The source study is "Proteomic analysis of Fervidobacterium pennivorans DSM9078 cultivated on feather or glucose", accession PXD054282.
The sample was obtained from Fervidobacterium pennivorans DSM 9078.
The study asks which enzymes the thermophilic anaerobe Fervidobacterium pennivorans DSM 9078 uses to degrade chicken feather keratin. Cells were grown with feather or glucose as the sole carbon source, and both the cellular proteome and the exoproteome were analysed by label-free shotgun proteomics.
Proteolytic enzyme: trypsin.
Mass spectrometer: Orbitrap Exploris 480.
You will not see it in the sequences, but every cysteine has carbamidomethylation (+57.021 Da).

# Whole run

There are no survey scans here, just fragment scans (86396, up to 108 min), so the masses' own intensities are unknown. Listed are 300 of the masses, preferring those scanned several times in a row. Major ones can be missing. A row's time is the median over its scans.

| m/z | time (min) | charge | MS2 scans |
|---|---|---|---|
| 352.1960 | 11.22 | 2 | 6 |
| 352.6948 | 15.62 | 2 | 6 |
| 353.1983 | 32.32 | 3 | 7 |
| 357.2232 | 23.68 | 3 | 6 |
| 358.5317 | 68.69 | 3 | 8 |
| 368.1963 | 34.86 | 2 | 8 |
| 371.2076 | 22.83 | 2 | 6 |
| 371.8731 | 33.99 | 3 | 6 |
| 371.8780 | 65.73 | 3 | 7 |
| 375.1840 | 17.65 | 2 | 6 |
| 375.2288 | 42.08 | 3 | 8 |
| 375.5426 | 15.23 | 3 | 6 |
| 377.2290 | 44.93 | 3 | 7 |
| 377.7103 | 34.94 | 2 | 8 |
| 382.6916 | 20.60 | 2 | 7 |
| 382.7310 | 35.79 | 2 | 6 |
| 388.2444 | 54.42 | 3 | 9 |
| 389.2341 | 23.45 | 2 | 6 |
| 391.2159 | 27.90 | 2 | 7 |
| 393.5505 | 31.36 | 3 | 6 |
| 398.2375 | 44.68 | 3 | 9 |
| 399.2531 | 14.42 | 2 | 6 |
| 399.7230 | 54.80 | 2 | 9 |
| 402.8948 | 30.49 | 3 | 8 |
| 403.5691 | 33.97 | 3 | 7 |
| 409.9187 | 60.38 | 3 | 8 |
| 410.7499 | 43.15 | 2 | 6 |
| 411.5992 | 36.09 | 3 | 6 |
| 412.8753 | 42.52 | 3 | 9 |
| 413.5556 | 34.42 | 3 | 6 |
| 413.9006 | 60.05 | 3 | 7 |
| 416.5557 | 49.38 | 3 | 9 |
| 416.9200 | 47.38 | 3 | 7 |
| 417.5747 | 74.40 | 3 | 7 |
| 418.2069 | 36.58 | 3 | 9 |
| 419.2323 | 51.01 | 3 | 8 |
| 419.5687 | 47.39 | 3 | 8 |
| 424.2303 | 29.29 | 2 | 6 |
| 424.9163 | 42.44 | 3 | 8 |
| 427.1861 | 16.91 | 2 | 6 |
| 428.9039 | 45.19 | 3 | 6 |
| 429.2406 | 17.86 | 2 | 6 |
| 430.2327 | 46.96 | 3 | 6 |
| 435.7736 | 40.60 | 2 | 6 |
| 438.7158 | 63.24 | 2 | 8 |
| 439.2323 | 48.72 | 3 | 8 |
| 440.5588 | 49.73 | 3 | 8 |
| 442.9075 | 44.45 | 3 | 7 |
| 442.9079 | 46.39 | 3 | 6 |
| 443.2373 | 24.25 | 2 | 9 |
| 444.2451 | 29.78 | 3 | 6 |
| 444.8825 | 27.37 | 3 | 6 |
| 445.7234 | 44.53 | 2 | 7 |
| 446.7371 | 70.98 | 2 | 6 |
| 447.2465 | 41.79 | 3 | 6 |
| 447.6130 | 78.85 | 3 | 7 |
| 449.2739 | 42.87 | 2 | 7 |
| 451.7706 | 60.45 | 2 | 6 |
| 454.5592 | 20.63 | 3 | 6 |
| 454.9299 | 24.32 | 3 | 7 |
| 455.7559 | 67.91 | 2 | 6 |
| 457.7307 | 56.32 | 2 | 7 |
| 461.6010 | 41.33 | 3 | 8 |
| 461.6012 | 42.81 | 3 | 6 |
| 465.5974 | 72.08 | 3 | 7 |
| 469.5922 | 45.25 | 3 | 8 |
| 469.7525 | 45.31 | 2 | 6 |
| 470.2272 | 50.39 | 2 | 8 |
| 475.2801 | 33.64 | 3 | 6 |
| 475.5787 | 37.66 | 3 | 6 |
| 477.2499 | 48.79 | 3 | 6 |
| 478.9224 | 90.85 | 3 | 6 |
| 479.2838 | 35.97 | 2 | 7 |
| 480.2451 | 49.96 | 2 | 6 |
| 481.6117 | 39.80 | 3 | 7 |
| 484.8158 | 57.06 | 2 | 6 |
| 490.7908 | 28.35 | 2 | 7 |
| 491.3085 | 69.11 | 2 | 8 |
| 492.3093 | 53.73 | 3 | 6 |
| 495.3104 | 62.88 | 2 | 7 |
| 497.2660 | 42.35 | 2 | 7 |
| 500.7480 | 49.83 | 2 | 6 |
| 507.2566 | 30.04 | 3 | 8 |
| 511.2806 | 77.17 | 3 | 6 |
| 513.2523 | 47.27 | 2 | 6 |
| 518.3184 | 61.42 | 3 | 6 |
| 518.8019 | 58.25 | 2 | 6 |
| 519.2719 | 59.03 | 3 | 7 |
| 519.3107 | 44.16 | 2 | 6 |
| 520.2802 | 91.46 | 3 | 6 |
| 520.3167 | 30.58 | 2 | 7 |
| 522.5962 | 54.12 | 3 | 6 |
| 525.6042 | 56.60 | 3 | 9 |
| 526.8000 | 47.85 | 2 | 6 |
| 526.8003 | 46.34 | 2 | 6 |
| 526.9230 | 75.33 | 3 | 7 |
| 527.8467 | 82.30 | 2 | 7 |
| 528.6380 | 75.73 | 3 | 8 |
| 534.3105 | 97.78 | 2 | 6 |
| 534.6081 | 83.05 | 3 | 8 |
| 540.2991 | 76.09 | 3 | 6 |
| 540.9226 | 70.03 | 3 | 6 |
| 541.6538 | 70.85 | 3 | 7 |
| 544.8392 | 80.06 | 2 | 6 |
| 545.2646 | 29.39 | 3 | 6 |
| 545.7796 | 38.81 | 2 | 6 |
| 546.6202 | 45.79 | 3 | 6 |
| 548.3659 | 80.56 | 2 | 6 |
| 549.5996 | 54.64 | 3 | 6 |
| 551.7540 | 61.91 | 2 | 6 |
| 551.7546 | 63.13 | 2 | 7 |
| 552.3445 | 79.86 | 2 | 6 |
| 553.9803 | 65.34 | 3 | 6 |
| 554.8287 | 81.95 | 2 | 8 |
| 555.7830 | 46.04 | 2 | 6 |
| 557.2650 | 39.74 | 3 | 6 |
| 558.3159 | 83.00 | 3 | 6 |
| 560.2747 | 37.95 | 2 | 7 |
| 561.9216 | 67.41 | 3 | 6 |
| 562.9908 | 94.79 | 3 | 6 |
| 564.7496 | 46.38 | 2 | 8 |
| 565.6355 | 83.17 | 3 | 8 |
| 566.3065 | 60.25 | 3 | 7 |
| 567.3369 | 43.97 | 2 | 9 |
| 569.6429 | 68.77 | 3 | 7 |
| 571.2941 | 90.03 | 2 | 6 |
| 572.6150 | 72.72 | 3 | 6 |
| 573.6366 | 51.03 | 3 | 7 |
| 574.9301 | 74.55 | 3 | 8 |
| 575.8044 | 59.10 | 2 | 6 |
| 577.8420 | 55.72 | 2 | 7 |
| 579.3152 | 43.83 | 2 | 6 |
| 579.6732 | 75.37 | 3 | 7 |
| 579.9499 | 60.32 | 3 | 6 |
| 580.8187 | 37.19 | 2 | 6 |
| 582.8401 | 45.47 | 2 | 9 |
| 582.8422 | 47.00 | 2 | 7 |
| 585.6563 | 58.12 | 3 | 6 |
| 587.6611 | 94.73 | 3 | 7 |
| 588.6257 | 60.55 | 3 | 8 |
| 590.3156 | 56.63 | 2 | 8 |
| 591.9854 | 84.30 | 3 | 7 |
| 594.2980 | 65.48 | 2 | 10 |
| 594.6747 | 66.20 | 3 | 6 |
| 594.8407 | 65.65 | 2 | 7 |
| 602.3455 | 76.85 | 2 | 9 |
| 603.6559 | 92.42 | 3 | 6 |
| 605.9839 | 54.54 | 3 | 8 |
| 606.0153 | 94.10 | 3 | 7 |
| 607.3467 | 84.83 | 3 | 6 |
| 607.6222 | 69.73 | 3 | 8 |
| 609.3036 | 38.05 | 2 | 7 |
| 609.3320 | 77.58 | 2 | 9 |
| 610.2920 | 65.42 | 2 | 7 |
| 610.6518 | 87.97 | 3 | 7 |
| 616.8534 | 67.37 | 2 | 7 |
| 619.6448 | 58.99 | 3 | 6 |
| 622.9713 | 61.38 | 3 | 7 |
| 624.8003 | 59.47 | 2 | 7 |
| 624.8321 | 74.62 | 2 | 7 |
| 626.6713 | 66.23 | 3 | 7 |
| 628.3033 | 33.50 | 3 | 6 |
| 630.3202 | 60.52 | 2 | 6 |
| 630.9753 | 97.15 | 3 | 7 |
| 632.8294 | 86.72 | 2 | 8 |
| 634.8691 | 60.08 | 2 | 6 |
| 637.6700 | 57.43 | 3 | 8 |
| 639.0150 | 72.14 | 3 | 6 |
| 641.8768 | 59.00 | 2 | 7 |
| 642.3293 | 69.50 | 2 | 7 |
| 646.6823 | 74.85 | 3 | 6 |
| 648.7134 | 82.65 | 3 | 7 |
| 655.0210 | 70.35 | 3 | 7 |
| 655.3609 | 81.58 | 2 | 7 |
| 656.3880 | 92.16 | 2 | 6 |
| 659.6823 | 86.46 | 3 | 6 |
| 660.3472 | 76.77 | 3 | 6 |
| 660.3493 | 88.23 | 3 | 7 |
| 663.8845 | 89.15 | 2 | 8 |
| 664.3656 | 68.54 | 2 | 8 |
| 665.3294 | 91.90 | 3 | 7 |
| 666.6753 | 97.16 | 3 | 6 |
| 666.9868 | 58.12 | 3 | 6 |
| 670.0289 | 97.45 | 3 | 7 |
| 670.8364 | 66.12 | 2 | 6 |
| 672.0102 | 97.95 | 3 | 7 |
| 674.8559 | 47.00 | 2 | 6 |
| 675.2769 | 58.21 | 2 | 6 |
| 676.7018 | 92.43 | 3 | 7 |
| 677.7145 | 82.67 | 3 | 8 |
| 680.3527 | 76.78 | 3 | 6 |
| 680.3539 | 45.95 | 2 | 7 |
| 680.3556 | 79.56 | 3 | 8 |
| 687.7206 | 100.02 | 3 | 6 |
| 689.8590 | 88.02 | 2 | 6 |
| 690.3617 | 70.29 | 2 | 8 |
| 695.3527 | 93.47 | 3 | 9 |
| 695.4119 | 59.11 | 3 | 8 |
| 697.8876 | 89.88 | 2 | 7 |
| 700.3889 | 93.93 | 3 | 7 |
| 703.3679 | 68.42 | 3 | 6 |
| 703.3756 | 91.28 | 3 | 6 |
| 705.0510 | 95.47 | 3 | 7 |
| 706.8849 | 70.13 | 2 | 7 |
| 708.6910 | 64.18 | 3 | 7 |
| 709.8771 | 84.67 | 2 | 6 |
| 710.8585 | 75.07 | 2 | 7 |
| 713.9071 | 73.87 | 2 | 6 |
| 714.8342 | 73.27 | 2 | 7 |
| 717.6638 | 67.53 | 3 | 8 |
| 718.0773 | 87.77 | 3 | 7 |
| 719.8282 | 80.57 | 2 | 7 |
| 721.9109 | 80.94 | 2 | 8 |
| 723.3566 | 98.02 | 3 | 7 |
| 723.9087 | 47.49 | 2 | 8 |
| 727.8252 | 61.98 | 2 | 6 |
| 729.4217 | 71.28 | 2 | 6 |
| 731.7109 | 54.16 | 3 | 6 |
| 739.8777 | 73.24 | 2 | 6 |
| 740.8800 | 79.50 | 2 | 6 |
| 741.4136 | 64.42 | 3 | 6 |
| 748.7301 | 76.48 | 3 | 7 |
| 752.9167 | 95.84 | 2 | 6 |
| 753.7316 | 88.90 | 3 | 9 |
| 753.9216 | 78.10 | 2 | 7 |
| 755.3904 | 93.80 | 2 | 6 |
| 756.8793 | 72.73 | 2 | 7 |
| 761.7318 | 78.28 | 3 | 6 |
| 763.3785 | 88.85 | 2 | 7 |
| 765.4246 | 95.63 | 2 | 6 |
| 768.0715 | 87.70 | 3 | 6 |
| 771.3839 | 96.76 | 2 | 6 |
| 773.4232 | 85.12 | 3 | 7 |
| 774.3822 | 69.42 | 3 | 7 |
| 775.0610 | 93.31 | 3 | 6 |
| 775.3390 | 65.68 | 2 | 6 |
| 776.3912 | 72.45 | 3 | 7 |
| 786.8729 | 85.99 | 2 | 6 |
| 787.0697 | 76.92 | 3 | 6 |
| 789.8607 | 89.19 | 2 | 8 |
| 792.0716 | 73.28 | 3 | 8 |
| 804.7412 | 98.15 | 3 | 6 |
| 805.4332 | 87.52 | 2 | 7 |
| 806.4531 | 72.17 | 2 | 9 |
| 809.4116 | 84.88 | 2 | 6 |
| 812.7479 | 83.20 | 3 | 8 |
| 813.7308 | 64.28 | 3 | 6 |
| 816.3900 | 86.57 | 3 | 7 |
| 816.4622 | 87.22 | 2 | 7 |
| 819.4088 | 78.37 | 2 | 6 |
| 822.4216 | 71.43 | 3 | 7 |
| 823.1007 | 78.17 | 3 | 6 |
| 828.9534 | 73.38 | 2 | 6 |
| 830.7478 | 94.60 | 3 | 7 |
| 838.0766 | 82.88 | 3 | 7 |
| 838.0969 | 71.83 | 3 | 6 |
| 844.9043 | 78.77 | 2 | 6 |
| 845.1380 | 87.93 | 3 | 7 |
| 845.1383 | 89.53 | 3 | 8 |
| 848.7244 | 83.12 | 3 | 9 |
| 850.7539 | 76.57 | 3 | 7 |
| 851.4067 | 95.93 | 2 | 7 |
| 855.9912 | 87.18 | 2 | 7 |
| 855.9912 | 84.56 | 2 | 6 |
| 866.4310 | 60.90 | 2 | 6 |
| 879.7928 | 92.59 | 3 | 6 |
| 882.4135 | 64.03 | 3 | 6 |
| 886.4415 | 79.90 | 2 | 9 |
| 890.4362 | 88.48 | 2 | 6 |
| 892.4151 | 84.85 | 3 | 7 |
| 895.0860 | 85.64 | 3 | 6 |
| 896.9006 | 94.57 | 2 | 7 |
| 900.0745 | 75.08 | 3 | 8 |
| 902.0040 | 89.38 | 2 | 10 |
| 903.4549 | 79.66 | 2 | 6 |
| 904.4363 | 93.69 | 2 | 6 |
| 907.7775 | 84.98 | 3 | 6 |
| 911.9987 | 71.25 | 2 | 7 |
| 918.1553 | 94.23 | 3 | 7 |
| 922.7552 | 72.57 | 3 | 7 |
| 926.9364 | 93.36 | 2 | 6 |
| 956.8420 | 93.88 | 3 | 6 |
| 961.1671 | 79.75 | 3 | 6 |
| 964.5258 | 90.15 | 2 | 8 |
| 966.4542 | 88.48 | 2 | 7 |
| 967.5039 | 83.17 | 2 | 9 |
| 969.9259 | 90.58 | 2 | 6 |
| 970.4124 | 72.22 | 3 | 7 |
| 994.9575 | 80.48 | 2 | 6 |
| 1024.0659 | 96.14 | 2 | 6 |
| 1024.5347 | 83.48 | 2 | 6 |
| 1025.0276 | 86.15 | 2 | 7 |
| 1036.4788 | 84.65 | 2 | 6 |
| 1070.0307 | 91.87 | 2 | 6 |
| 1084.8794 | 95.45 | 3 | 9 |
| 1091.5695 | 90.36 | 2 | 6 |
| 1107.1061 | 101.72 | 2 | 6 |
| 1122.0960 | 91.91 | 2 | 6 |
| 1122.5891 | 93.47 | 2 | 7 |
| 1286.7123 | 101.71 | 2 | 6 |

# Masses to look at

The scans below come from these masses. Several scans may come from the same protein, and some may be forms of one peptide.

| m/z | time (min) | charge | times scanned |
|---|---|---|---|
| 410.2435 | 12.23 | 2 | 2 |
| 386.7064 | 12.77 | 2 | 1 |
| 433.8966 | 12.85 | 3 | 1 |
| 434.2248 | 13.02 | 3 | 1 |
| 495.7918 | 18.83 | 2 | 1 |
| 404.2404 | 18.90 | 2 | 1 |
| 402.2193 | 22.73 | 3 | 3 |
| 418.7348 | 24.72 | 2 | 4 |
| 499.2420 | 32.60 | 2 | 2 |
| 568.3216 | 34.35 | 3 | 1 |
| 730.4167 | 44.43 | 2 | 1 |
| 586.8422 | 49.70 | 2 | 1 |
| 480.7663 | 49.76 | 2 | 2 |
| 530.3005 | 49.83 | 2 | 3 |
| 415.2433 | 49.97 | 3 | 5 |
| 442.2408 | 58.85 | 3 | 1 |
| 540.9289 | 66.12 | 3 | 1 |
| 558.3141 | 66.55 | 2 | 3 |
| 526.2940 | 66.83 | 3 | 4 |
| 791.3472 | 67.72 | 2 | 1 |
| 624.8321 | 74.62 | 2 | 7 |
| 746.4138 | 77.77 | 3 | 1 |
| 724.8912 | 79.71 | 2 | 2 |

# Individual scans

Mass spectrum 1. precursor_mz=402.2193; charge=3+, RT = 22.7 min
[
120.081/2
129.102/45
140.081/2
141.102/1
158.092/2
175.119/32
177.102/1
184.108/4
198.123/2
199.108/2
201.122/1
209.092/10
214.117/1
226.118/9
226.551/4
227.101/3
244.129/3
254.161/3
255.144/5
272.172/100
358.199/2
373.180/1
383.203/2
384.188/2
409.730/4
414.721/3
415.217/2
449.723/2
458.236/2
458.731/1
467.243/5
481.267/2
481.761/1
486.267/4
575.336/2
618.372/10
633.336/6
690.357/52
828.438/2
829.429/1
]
Interpretation: DKGFLTRDPR
Probability: 0.85
Competing matches: n/a
From: Small ribosomal subunit protein uS9 (rpsI, H9U9R5)
Annotation:
mz,ion
272.172,y2
175.119,y1
226.118,b2-H2O
467.243,b8^2
255.144,y2-NH3
409.730,b7^2
486.267,int(LTRD)
227.101,b2-NH3
244.129,b2
254.161,y2-H2O
158.092,y1-NH3
481.267,y8^2
120.081,imm. F
458.236,b8-H2O^2
458.731,b8-NH3^2
373.180,int(TRD)

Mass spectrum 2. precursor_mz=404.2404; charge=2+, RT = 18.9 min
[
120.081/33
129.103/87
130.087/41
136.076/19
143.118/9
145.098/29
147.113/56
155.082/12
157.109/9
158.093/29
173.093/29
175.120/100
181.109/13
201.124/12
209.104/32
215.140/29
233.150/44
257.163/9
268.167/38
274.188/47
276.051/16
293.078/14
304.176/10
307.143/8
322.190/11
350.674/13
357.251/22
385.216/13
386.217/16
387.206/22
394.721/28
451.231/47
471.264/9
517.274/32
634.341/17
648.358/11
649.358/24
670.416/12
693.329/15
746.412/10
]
Interpretation: HAIEPLK
Probability: 0.98
Competing matches: n/a
From: Small ribosomal subunit protein uS9 (rpsI, H9U9R5)
Annotation:
mz,ion
129.103,y1-H2O
147.113,y1
451.231,b4
130.087,y1-NH3
209.104,b2
357.251,y3
181.109,a2
670.416,y6
322.190,b3
304.176,b3-H2O

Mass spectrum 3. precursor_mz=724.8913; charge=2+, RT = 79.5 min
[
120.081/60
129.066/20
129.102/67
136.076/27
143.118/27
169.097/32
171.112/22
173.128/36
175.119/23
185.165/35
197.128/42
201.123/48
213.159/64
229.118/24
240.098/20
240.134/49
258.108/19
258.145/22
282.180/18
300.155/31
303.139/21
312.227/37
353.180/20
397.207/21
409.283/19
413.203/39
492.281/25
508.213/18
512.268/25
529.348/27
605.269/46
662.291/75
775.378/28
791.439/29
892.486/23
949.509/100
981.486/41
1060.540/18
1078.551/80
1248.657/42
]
Interpretation: VTGLEGTFDIQIR
Probability: 0.99
Competing matches: n/a
From: Small ribosomal subunit protein uS9 (rpsI, H9U9R5)
Annotation:
mz,ion
949.509,y8
1078.551,y9
120.081,imm. F
240.134,b3-H2O
201.123,b2
1248.657,y11
173.128,a2
300.155,int(GLE)
791.439,y6
529.348,y4
892.486,y7
175.119,y1
258.145,b3
1060.540,y9-H2O

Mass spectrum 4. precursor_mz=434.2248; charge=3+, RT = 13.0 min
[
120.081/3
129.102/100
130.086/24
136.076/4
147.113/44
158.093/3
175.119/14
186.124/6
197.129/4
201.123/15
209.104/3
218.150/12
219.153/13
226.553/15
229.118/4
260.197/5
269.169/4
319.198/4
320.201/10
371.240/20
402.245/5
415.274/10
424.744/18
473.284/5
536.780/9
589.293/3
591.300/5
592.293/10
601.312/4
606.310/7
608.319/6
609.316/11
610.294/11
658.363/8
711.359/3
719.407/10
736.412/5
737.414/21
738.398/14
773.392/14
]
Interpretation: VEGGGKN(deam)GQAGAVR
Probability: 0.98
Competing matches: n/a
From: Small ribosomal subunit protein uS9 (rpsI, H9U9R5)
Annotation:
mz,ion
201.123,a2
175.119,y1
773.392,y8
592.293,y13-H2O^2
536.780,y12^2
658.363,y7
473.284,y5
402.245,y4
229.118,b2
158.093,y1-NH3

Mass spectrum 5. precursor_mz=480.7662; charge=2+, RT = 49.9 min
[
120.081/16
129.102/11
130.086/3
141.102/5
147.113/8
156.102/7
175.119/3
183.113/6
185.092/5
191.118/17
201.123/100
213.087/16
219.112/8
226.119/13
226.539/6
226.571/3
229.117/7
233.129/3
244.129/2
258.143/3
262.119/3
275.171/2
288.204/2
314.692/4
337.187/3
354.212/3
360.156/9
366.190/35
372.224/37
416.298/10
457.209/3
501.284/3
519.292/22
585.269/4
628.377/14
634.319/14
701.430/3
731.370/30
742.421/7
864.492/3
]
Interpretation: AFNPDLRK
Probability: 0.70
Competing matches: n/a
From: Small ribosomal subunit protein uS9 (rpsI, H9U9R5), if the peptide is right
Annotation:
mz,ion
191.118,a2
120.081,imm. F
628.377,y5
129.102,y1-H2O
416.298,y3
147.113,y1
219.112,b2
742.421,y6
314.692,y5^2
130.086,y1-NH3

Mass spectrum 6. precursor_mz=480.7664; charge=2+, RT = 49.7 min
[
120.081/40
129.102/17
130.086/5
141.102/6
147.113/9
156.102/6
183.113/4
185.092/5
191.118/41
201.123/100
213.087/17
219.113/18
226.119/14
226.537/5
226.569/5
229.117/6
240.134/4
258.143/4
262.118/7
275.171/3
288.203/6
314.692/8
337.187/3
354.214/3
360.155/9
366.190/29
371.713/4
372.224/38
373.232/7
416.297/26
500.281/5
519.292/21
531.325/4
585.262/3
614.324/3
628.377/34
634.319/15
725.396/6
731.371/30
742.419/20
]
Interpretation: AFNPDLRK
Probability: 0.99
Competing matches: n/a
From: Small ribosomal subunit protein uS9 (rpsI, H9U9R5)
Annotation:
mz,ion
191.118,a2
120.081,imm. F
628.377,y5
416.297,y3
742.419,y6
219.113,b2
129.102,y1-H2O
147.113,y1
314.692,y5^2
725.396,y6-NH3
130.086,y1-NH3
371.713,y6^2
531.325,y4

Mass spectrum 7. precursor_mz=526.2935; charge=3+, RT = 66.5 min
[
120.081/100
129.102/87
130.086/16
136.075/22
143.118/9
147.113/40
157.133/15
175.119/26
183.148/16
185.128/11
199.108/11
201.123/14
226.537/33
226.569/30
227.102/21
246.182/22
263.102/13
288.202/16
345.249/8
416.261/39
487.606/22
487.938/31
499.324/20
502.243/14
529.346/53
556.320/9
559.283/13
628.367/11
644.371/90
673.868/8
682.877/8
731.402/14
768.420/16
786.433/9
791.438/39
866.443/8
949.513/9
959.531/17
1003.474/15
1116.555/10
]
Compared with scan 3, the neutral mass is about 128.09 Da heavier. Shared peaks include scan 3's y1, y4, y6 and y8.
Interpretation: KVTGLEGTFDIQIR
Probability: 0.99
Competing matches: n/a
From: Small ribosomal subunit protein uS9 (rpsI, H9U9R5)
Annotation:
mz,ion
120.081,imm. F
644.371,y5
529.346,y4
791.438,y6
416.261,y3
175.119,y1
499.324,b5
288.202,y2
768.420,b8-H2O
201.123,int(VT)
263.102,int(FD)
628.367,b6
786.433,b8
949.513,y8

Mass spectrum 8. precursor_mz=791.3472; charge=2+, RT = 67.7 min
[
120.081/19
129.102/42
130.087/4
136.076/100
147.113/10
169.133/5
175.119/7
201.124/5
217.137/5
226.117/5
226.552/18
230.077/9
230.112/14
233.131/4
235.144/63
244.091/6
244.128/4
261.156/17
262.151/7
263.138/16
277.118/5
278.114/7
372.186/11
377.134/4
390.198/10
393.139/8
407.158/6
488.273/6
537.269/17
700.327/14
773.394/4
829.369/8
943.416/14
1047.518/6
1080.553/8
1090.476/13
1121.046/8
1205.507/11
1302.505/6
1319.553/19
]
Interpretation: VYNDFNEYFENK
Probability: 0.99
Competing matches: n/a
From: Small ribosomal subunit protein uS9 (rpsI, H9U9R5)
Annotation:
mz,ion
136.076,imm. Y
235.144,a2
129.102,y1-H2O
120.081,imm. F
1319.553,y10
261.156,y2
537.269,y4
263.138,b2
943.416,y7
700.327,y5
1090.476,y8
1205.507,y9
372.186,y3-H2O
390.198,y3
147.113,y1
230.077,int(ND)
829.369,y6
393.139,int(YND)
278.114,int(YN)
244.091,int(NE)
407.158,int(NEY)
277.118,int(FE)
244.128,y2-NH3
130.087,y1-NH3

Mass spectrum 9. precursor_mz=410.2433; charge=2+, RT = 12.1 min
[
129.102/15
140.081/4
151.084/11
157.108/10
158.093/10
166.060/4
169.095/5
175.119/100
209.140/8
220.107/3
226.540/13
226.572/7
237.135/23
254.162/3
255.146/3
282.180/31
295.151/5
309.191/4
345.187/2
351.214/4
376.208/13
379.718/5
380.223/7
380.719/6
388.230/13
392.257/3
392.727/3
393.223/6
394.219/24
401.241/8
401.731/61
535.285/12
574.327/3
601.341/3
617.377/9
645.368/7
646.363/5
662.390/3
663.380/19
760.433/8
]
Interpretation: RKTSTAR
Probability: 0.95
Competing matches: n/a
From: Small ribosomal subunit protein uS9 (rpsI, H9U9R5)
Annotation:
mz,ion
175.119,y1
401.731,prec-NH3^2
663.380,y6
535.285,y5
157.108,y1-H2O
158.093,y1-NH3
617.377,a6
401.241,prec-H2O^2
645.368,b6
646.363,y6-NH3
574.327,b5

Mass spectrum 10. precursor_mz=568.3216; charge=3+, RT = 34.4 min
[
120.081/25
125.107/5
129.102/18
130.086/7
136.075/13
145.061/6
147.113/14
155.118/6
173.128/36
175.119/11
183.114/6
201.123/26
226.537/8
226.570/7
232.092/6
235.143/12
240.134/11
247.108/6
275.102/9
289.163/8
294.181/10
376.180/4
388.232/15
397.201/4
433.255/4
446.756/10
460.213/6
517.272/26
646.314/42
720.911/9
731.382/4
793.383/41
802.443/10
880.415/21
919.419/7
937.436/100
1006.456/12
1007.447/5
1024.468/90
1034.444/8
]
Interpretation: VYLRPGTGKIEINDK
Probability: 0.90
Competing matches: n/a
From: Small ribosomal subunit protein uS9 (rpsI, H9U9R5)
Annotation:
mz,ion
129.102,y1-H2O
147.113,y1
136.075,imm. Y
235.143,a2
802.443,y14^2
720.911,y13^2
130.086,y1-NH3
376.180,y3
Apparently also in the isolation window: LSGSFEEVNR [z=2] - y1 175.119, b2 201.123, y2 289.163, y3 388.232, y4 517.272, y5 646.314, y6 793.383, y7 880.415, y8 937.436, y9 1024.468

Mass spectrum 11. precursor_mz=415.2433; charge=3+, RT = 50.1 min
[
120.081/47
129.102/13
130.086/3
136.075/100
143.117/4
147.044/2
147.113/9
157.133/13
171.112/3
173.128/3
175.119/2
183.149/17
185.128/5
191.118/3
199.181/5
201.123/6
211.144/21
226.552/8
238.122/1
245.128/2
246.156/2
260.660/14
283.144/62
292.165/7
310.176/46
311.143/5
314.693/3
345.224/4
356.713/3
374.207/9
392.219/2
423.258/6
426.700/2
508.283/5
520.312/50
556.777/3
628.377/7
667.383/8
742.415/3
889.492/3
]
Compared with scan 6, this peptide measures about 283.19 Da heavier. Recurring here: that scan's y1, y5, y5^2 and y6.
Interpretation: ALVAFNPDLRK
Probability: 0.99
Competing matches: n/a
From: Small ribosomal subunit protein uS9 (rpsI, H9U9R5)
Annotation:
mz,ion
120.081,imm. F
129.102,y1-H2O
157.133,a2
147.113,y1
628.377,y5
185.128,b2
742.415,y6
314.693,y5^2
889.492,y7
130.086,y1-NH3

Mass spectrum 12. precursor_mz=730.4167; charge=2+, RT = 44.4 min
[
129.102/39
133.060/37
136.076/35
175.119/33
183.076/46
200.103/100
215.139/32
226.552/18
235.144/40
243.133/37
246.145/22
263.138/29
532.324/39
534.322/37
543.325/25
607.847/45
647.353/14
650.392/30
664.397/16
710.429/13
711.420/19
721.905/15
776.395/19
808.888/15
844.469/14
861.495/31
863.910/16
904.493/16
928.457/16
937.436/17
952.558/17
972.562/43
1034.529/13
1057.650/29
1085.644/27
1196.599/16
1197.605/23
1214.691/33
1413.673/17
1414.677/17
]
Interpretation: VYLRPGTGKIEIN
Probability: 0.99
Competing matches: n/a
From: Small ribosomal subunit protein uS9 (rpsI, H9U9R5)
Annotation:
mz,ion
607.847,b11^2
972.562,b9
235.144,a2
532.324,b4
243.133,int(IE)
534.322,b10-H2O^2
133.060,y1
136.076,imm. Y
1214.691,b11
215.139,int(IE-CO)
1057.650,a10
263.138,b2
1085.644,b10
543.325,b10^2
246.145,y2
721.905,prec-NH3^2
844.469,b8

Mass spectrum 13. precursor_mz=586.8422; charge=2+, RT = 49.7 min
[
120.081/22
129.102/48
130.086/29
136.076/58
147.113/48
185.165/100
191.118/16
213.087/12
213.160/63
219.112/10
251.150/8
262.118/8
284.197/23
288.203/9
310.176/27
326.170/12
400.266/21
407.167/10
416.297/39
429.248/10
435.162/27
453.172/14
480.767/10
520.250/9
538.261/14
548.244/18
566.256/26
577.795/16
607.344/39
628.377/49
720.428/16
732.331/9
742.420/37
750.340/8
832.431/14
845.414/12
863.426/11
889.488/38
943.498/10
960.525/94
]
Compared with scan 11, the neutral mass is about 71.04 Da lighter. The peaks in common include scan 11's y1, y5, y6 and y7.
Interpretation: LVAFNPDLRK
Probability: 0.99
Competing matches: n/a
From: Small ribosomal subunit protein uS9 (rpsI, H9U9R5)
Annotation:
mz,ion
185.165,a2
960.525,y8
213.160,b2
628.377,y5
147.113,y1
129.102,y1-H2O
416.297,y3
889.488,y7
742.420,y6
130.086,y1-NH3
284.197,b3
120.081,imm. F
191.118,int(AF-CO)
213.087,int(PD)
326.170,int(PDL)
219.112,int(AF)
943.498,y8-NH3
480.767,y8^2
262.118,int(FN)

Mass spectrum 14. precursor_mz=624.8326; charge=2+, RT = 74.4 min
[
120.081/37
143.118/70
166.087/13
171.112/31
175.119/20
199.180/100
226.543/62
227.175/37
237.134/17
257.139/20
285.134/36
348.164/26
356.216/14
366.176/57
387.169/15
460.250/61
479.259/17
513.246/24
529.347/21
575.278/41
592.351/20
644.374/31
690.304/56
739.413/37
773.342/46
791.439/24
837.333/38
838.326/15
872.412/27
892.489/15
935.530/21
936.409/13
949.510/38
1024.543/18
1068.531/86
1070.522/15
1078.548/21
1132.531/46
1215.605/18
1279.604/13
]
Relative to scan 3, this peptide measures about 200.12 Da lighter. The peaks in common include scan 3's y1, y4, y6, y7, y8 and y9.
Interpretation: GLEGTFDIQIR
Probability: 0.99
Competing matches: n/a
From: Small ribosomal subunit protein uS9 (rpsI, H9U9R5)
Annotation:
mz,ion
143.118,a2
949.510,y8
120.081,imm. F
644.374,y5
171.112,b2
791.439,y6
1078.548,y9
529.347,y4
175.119,y1
892.489,y7

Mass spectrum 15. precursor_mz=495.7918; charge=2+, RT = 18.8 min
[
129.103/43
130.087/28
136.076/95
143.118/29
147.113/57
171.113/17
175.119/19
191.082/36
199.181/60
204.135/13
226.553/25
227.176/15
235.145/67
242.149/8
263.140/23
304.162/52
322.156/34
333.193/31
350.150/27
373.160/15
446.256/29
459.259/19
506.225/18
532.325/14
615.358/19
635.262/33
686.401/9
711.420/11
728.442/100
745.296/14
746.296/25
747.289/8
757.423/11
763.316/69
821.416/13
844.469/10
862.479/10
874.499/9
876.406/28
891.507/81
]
Relative to scan 12, the neutral mass is about 469.25 Da lighter. Shared peaks include that scan's b2, b4 and b8.
Interpretation: VYLRPGTGK
Probability: 0.99
Competing matches: n/a
From: Small ribosomal subunit protein uS9 (rpsI, H9U9R5)
Annotation:
mz,ion
728.442,y7
136.076,imm. Y
891.507,y8
235.145,a2
147.113,y1
129.103,y1-H2O
446.256,y8^2
130.087,y1-NH3
263.140,b2
615.358,y6
459.259,y5
532.325,b4
204.135,y2
711.420,y7-NH3
844.469,b8
686.401,b6

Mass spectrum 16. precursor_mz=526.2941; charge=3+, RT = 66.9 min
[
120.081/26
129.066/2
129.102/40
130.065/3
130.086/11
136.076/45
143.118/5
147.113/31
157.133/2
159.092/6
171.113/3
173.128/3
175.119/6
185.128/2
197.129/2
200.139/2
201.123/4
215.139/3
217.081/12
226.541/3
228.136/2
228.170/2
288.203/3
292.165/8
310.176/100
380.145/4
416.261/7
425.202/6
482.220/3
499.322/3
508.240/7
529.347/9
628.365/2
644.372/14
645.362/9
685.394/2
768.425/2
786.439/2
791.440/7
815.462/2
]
The same precursor as scan 7 and at about the same time. Shared peaks include scan 7's b6, b8, y1, y2, y3, y4, y5 and y6.
Interpretation: KVTGLEGTFDIQIR
Probability: 0.99
Competing matches: n/a
From: Small ribosomal subunit protein uS9 (rpsI, H9U9R5)
Annotation:
mz,ion
120.081,imm. F
644.372,y5
529.347,y4
416.261,y3
791.440,y6
175.119,y1
499.322,b5
288.203,y2
228.170,b2
628.365,b6
768.425,b8-H2O
685.394,b7
786.439,b8

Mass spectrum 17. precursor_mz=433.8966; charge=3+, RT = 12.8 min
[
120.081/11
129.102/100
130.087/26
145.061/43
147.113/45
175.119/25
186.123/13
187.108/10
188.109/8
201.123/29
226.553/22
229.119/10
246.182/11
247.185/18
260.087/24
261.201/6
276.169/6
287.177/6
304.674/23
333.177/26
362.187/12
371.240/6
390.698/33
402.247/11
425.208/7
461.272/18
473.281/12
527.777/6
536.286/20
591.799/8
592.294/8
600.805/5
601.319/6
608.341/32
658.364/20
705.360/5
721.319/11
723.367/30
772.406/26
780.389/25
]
Against scan 4, this peptide measures about 0.98 Da lighter. Shared peaks include that scan's b2, y1, y4, y5 and y7. Moved by the same mass, divided by the ion's charge: scan 4's y8 to 772.406, y12^2 to 536.286.
Interpretation: VEGGGKNGQAGAVR
Probability: 0.99
Competing matches: n/a
From: Small ribosomal subunit protein uS9 (rpsI, H9U9R5)
Annotation:
mz,ion
201.123,a2
772.406,y8
175.119,y1
658.364,y7
536.286,y12^2
473.281,y5
402.247,y4
229.119,b2
592.294,y13-NH3^2
591.799,y13-H2O^2
527.777,y12-NH3^2
600.805,y13^2
Apparently also in the isolation window: SGDFKGEK [z=2] - b2 145.061, y1 147.113, b3 260.087, y3 333.177, y4 461.272, y5 608.341, b7 721.319, y6 723.367, y7 780.389

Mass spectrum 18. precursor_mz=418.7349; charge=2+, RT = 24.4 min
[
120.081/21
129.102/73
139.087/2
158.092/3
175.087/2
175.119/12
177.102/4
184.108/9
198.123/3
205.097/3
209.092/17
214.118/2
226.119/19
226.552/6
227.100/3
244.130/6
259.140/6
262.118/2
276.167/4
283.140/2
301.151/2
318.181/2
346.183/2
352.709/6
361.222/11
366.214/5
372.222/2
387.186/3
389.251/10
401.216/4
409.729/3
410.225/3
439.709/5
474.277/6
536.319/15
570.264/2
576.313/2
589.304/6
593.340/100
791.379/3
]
Interpretation: DKGFLTR
Probability: 0.99
Competing matches: n/a
From: Small ribosomal subunit protein uS9 (rpsI, H9U9R5)
Annotation:
mz,ion
593.340,y5
120.081,imm. F
226.119,b2-H2O
536.319,y4
175.119,y1
361.222,y6^2
389.251,y3
244.130,b2
352.709,y6-NH3^2
259.140,y2-NH3
276.167,y2
177.102,int(GF-CO)
409.729,prec-H2O^2
410.225,prec-NH3^2
205.097,int(GF)
227.100,b2-NH3
158.092,y1-NH3
372.222,y3-NH3
301.151,b3
283.140,b3-H2O
576.313,y5-NH3
318.181,int(GFL)

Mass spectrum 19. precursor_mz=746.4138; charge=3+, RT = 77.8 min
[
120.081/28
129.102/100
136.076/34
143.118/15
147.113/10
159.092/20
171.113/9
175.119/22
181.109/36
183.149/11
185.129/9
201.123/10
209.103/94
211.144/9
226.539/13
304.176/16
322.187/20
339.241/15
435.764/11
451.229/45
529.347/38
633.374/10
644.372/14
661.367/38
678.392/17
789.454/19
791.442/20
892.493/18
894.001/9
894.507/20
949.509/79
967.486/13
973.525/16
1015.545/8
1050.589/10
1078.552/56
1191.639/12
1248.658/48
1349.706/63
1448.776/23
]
Compared with scan 16, this peptide measures about 660.36 Da heavier. The peaks in common include that scan's y1, y4, y5 and y6.
Interpretation: HAIEPLKVTGLEGTFDIQIR
Probability: 0.99
Competing matches: n/a
From: Small ribosomal subunit protein uS9 (rpsI, H9U9R5)
Annotation:
mz,ion
209.103,b2
949.509,y8
1349.706,y12
1078.552,y9
1248.658,y11
451.229,b4
661.367,b6
529.347,y4
181.109,a2
120.081,imm. F
1448.776,y13
175.119,y1
322.187,b3
791.442,y6
789.454,b7
892.493,y7
304.176,b3-H2O
339.241,int(PLK)
143.118,int(GL-CO)
644.372,y5
1191.639,y10
435.764,b8-H2O^2
183.149,int(PL-CO)
201.123,int(VT)
1050.589,y19^2
633.374,a6
211.144,int(PL)
185.129,int(AI)
894.001,y16^2
171.113,int(GL)

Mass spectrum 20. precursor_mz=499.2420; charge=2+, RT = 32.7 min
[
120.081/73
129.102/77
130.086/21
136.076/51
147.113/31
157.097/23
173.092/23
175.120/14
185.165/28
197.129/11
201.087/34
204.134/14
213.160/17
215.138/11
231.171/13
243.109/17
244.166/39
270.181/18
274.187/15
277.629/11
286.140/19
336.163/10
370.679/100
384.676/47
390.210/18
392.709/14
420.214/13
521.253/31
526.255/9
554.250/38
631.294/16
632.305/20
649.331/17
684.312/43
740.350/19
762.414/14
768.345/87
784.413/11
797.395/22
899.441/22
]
Interpretation: AEIYMGTGR
Probability: 0.99
Competing matches: n/a
From: Small ribosomal subunit protein uS9 (rpsI, H9U9R5)
Annotation:
mz,ion
136.076,imm. Y
684.312,y6
201.087,b2
521.253,y5
173.092,a2
797.395,y7
390.210,y4
175.120,y1

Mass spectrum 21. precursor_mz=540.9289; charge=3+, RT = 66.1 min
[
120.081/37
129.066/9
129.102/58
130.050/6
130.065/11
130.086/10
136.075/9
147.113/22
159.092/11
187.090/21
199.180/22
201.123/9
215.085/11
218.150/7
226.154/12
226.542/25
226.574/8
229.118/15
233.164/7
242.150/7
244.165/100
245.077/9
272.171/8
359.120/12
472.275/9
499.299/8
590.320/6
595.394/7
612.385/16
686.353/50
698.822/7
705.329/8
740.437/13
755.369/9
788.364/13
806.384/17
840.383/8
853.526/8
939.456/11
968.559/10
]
Interpretation: no reliable match

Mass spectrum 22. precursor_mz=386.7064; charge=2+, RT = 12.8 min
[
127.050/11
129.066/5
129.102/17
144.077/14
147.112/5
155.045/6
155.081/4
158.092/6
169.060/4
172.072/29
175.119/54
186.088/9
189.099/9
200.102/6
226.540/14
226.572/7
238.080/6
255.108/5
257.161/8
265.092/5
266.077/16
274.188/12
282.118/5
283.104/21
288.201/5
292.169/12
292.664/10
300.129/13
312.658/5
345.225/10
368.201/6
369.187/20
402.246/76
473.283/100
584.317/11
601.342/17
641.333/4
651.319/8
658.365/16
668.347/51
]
Compared with scan 17, this peptide measures about 527.27 Da lighter. Recurring here: that scan's y1, y4, y5 and y7.
Interpretation: NGQAGAVR
Probability: 0.99
Competing matches: n/a
From: Small ribosomal subunit protein uS9 (rpsI, H9U9R5)
Annotation:
mz,ion
473.283,y5
402.246,y4
175.119,y1
172.072,b2
283.104,b3-NH3
601.342,y6
658.365,y7
144.077,a2
300.129,b3
274.188,y2
584.317,y6-NH3
345.225,y3
292.664,y6-NH3^2
186.088,int(GQ)
257.161,y2-NH3
155.045,b2-NH3
158.092,y1-NH3
200.102,int(QA)
282.118,b3-H2O
129.066,int(AG)
641.333,y7-NH3

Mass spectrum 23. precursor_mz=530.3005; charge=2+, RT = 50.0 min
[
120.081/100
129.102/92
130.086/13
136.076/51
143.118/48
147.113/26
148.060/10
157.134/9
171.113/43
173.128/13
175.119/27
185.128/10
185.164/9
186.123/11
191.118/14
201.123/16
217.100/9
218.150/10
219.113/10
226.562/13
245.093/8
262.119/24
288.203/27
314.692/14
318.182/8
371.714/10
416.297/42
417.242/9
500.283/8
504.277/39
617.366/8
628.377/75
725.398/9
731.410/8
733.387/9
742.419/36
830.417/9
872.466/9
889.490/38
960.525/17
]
Relative to scan 6, this peptide measures about 99.07 Da heavier. Shared peaks include that scan's y1, y3, y5, y5^2, y6 and y6^2. Moved by the same mass: scan 6's b2 to 318.182 (b3 here).
Interpretation: VAFNPDLRK
Probability: 0.99
Competing matches: n/a
From: Small ribosomal subunit protein uS9 (rpsI, H9U9R5)
Annotation:
mz,ion
120.081,imm. F
129.102,y1-H2O
628.377,y5
143.118,a2
171.113,b2
416.297,y3
889.490,y7
742.419,y6
147.113,y1
262.119,int(FN)
960.525,y8
191.118,int(AF-CO)
314.692,y5^2
130.086,y1-NH3
371.714,y6^2
219.113,int(AF)
872.466,y7-NH3
725.398,y6-NH3
318.182,b3

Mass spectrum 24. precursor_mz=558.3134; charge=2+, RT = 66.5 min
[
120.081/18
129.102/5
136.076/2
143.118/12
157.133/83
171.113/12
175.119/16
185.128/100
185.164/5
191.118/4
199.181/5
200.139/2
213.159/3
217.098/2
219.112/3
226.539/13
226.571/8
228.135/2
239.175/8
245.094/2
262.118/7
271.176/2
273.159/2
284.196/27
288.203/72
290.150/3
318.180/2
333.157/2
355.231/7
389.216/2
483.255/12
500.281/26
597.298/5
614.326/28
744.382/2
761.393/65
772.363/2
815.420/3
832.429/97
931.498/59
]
Compared with scan 11, this peptide measures about 128.10 Da lighter. The peaks in common include scan 11's b2. Shifted by that mass: scan 11's y5 to 500.281 (y4 here), y6 to 614.326 (y5 here), y7 to 761.393 (y6 here).
Interpretation: ALVAFNPDLR
Probability: 0.99
Competing matches: n/a
From: Small ribosomal subunit protein uS9 (rpsI, H9U9R5)
Annotation:
mz,ion
185.128,b2
832.429,y7
157.133,a2
288.203,y2
761.393,y6
931.498,y8
614.326,y5
284.196,b3
500.281,y4
120.081,imm. F
175.119,y1
143.118,int(VA-CO)
483.255,y4-NH3
171.113,int(VA)
262.118,int(FN)
355.231,b4
185.164,int(LV-CO)
597.298,y5-NH3
191.118,int(AF-CO)
219.112,int(AF)
213.159,int(LV)
333.157,int(AFN)
271.176,y2-NH3
318.180,int(VAF)

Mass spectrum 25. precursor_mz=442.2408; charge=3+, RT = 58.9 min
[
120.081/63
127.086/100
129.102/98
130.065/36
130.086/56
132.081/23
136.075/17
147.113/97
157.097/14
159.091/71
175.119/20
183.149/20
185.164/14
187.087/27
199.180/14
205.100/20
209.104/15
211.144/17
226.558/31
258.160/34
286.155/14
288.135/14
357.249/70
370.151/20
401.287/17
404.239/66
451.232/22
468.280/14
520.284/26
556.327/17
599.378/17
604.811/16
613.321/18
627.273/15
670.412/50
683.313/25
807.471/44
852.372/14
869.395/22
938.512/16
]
Relative to scan 2, this peptide measures about 517.23 Da heavier. Shared peaks include that scan's y1, y3 and y6.
Interpretation: VWTMHAIEPLK
Probability: 0.99
Competing matches: n/a
From: Small ribosomal subunit protein uS9 (rpsI, H9U9R5)
Annotation:
mz,ion
129.102,y1-H2O
147.113,y1
159.091,imm. W
357.249,y3
404.239,y7^2
130.086,y1-NH3
670.412,y6
807.471,y7
258.160,a2
520.284,y9^2
451.232,int(HAIE)
370.151,int(TMH)
183.149,int(PL-CO)
613.321,y10^2
211.144,int(PL)
599.378,y5
938.512,y8
604.811,y10-NH3^2
209.104,int(HA)
286.155,b2
288.135,int(WT)
468.280,y4-H2O

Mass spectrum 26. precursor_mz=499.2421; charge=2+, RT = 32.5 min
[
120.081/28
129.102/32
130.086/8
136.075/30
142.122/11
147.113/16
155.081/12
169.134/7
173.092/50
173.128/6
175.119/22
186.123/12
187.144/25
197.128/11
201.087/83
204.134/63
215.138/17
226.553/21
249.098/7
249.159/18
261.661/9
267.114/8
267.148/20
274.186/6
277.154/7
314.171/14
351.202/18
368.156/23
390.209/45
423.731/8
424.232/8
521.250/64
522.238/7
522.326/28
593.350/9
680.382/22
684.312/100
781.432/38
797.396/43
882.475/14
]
The same precursor as scan 20 and at about the same time. Recurring here: that scan's b2, y1, y4, y5, y6 and y7.
Interpretation: AEIYMGTGR
Probability: 0.99
Competing matches: n/a
From: Small ribosomal subunit protein uS9 (rpsI, H9U9R5)
Annotation:
mz,ion
684.312,y6
201.087,b2
521.250,y5
173.092,a2
390.209,y4
797.396,y7
136.075,imm. Y
175.119,y1
249.159,int(IY-CO)
314.171,b3
277.154,int(IY)

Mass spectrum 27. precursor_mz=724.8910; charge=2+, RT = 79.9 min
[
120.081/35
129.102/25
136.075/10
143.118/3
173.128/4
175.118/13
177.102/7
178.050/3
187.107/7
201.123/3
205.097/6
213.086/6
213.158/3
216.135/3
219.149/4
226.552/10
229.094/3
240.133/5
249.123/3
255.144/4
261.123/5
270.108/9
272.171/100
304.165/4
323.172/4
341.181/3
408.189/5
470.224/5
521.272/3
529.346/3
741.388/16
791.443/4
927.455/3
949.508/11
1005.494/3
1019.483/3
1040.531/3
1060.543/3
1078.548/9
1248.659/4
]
Same precursor as scan 3 and at about the same time. The peaks in common include scan 3's b2, y1, y4, y6, y8, y9 and y11.
Interpretation: VTGLEGTFDIQIR
Probability: 0.99
Competing matches: n/a
From: Small ribosomal subunit protein uS9 (rpsI, H9U9R5)
Annotation:
mz,ion
120.081,imm. F
175.118,y1
949.508,y8
1078.548,y9
240.133,b3-H2O
1248.659,y11
173.128,a2
791.443,y6
529.346,y4
201.123,b2
1060.543,y9-H2O

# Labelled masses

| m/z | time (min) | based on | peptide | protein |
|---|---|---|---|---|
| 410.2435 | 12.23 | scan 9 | RKTSTAR | rpsI |
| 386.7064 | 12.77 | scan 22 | NGQAGAVR | rpsI |
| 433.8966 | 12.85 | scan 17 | VEGGGKNGQAGAVR | rpsI |
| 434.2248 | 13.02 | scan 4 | VEGGGKN(deam)GQAGAVR | rpsI |
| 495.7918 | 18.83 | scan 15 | VYLRPGTGK | rpsI |
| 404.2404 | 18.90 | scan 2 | HAIEPLK | rpsI |
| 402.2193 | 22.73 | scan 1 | DKGFLTRDPR | rpsI |
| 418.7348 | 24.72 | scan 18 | DKGFLTR | rpsI |
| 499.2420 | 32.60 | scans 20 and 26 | AEIYMGTGR | rpsI |
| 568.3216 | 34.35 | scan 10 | VYLRPGTGKIEINDK | rpsI |
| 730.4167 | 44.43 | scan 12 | VYLRPGTGKIEIN | rpsI |
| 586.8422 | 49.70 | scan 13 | LVAFNPDLRK | rpsI |
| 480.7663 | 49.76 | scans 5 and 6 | AFNPDLRK | rpsI |
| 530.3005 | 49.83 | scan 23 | VAFNPDLRK | rpsI |
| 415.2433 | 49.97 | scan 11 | ALVAFNPDLRK | rpsI |
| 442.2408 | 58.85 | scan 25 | VWTMHAIEPLK | rpsI |
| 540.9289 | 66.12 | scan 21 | no label | - |
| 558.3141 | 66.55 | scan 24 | ALVAFNPDLR | rpsI |
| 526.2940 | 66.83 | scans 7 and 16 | KVTGLEGTFDIQIR | rpsI |
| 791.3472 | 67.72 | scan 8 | VYNDFNEYFENK | rpsI |
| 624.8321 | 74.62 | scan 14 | GLEGTFDIQIR | rpsI |
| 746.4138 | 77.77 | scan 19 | HAIEPLKVTGLEGTFDIQIR | rpsI |
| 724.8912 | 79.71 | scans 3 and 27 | VTGLEGTFDIQIR | rpsI |

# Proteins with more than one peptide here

- Scans 1, 2, 3, 4, 6, 7, 8, 9, 10, 11, 12, 13, 14, 15, 16, 17, 18, 19, 20, 22, 23, 24, 25, 26 and 27: 21 peptides of Small ribosomal subunit protein uS9 (rpsI, H9U9R5). These scans cover residues 2-82, 88-98 and 102-111 of its 132 residues. Scan 5 may belong here too.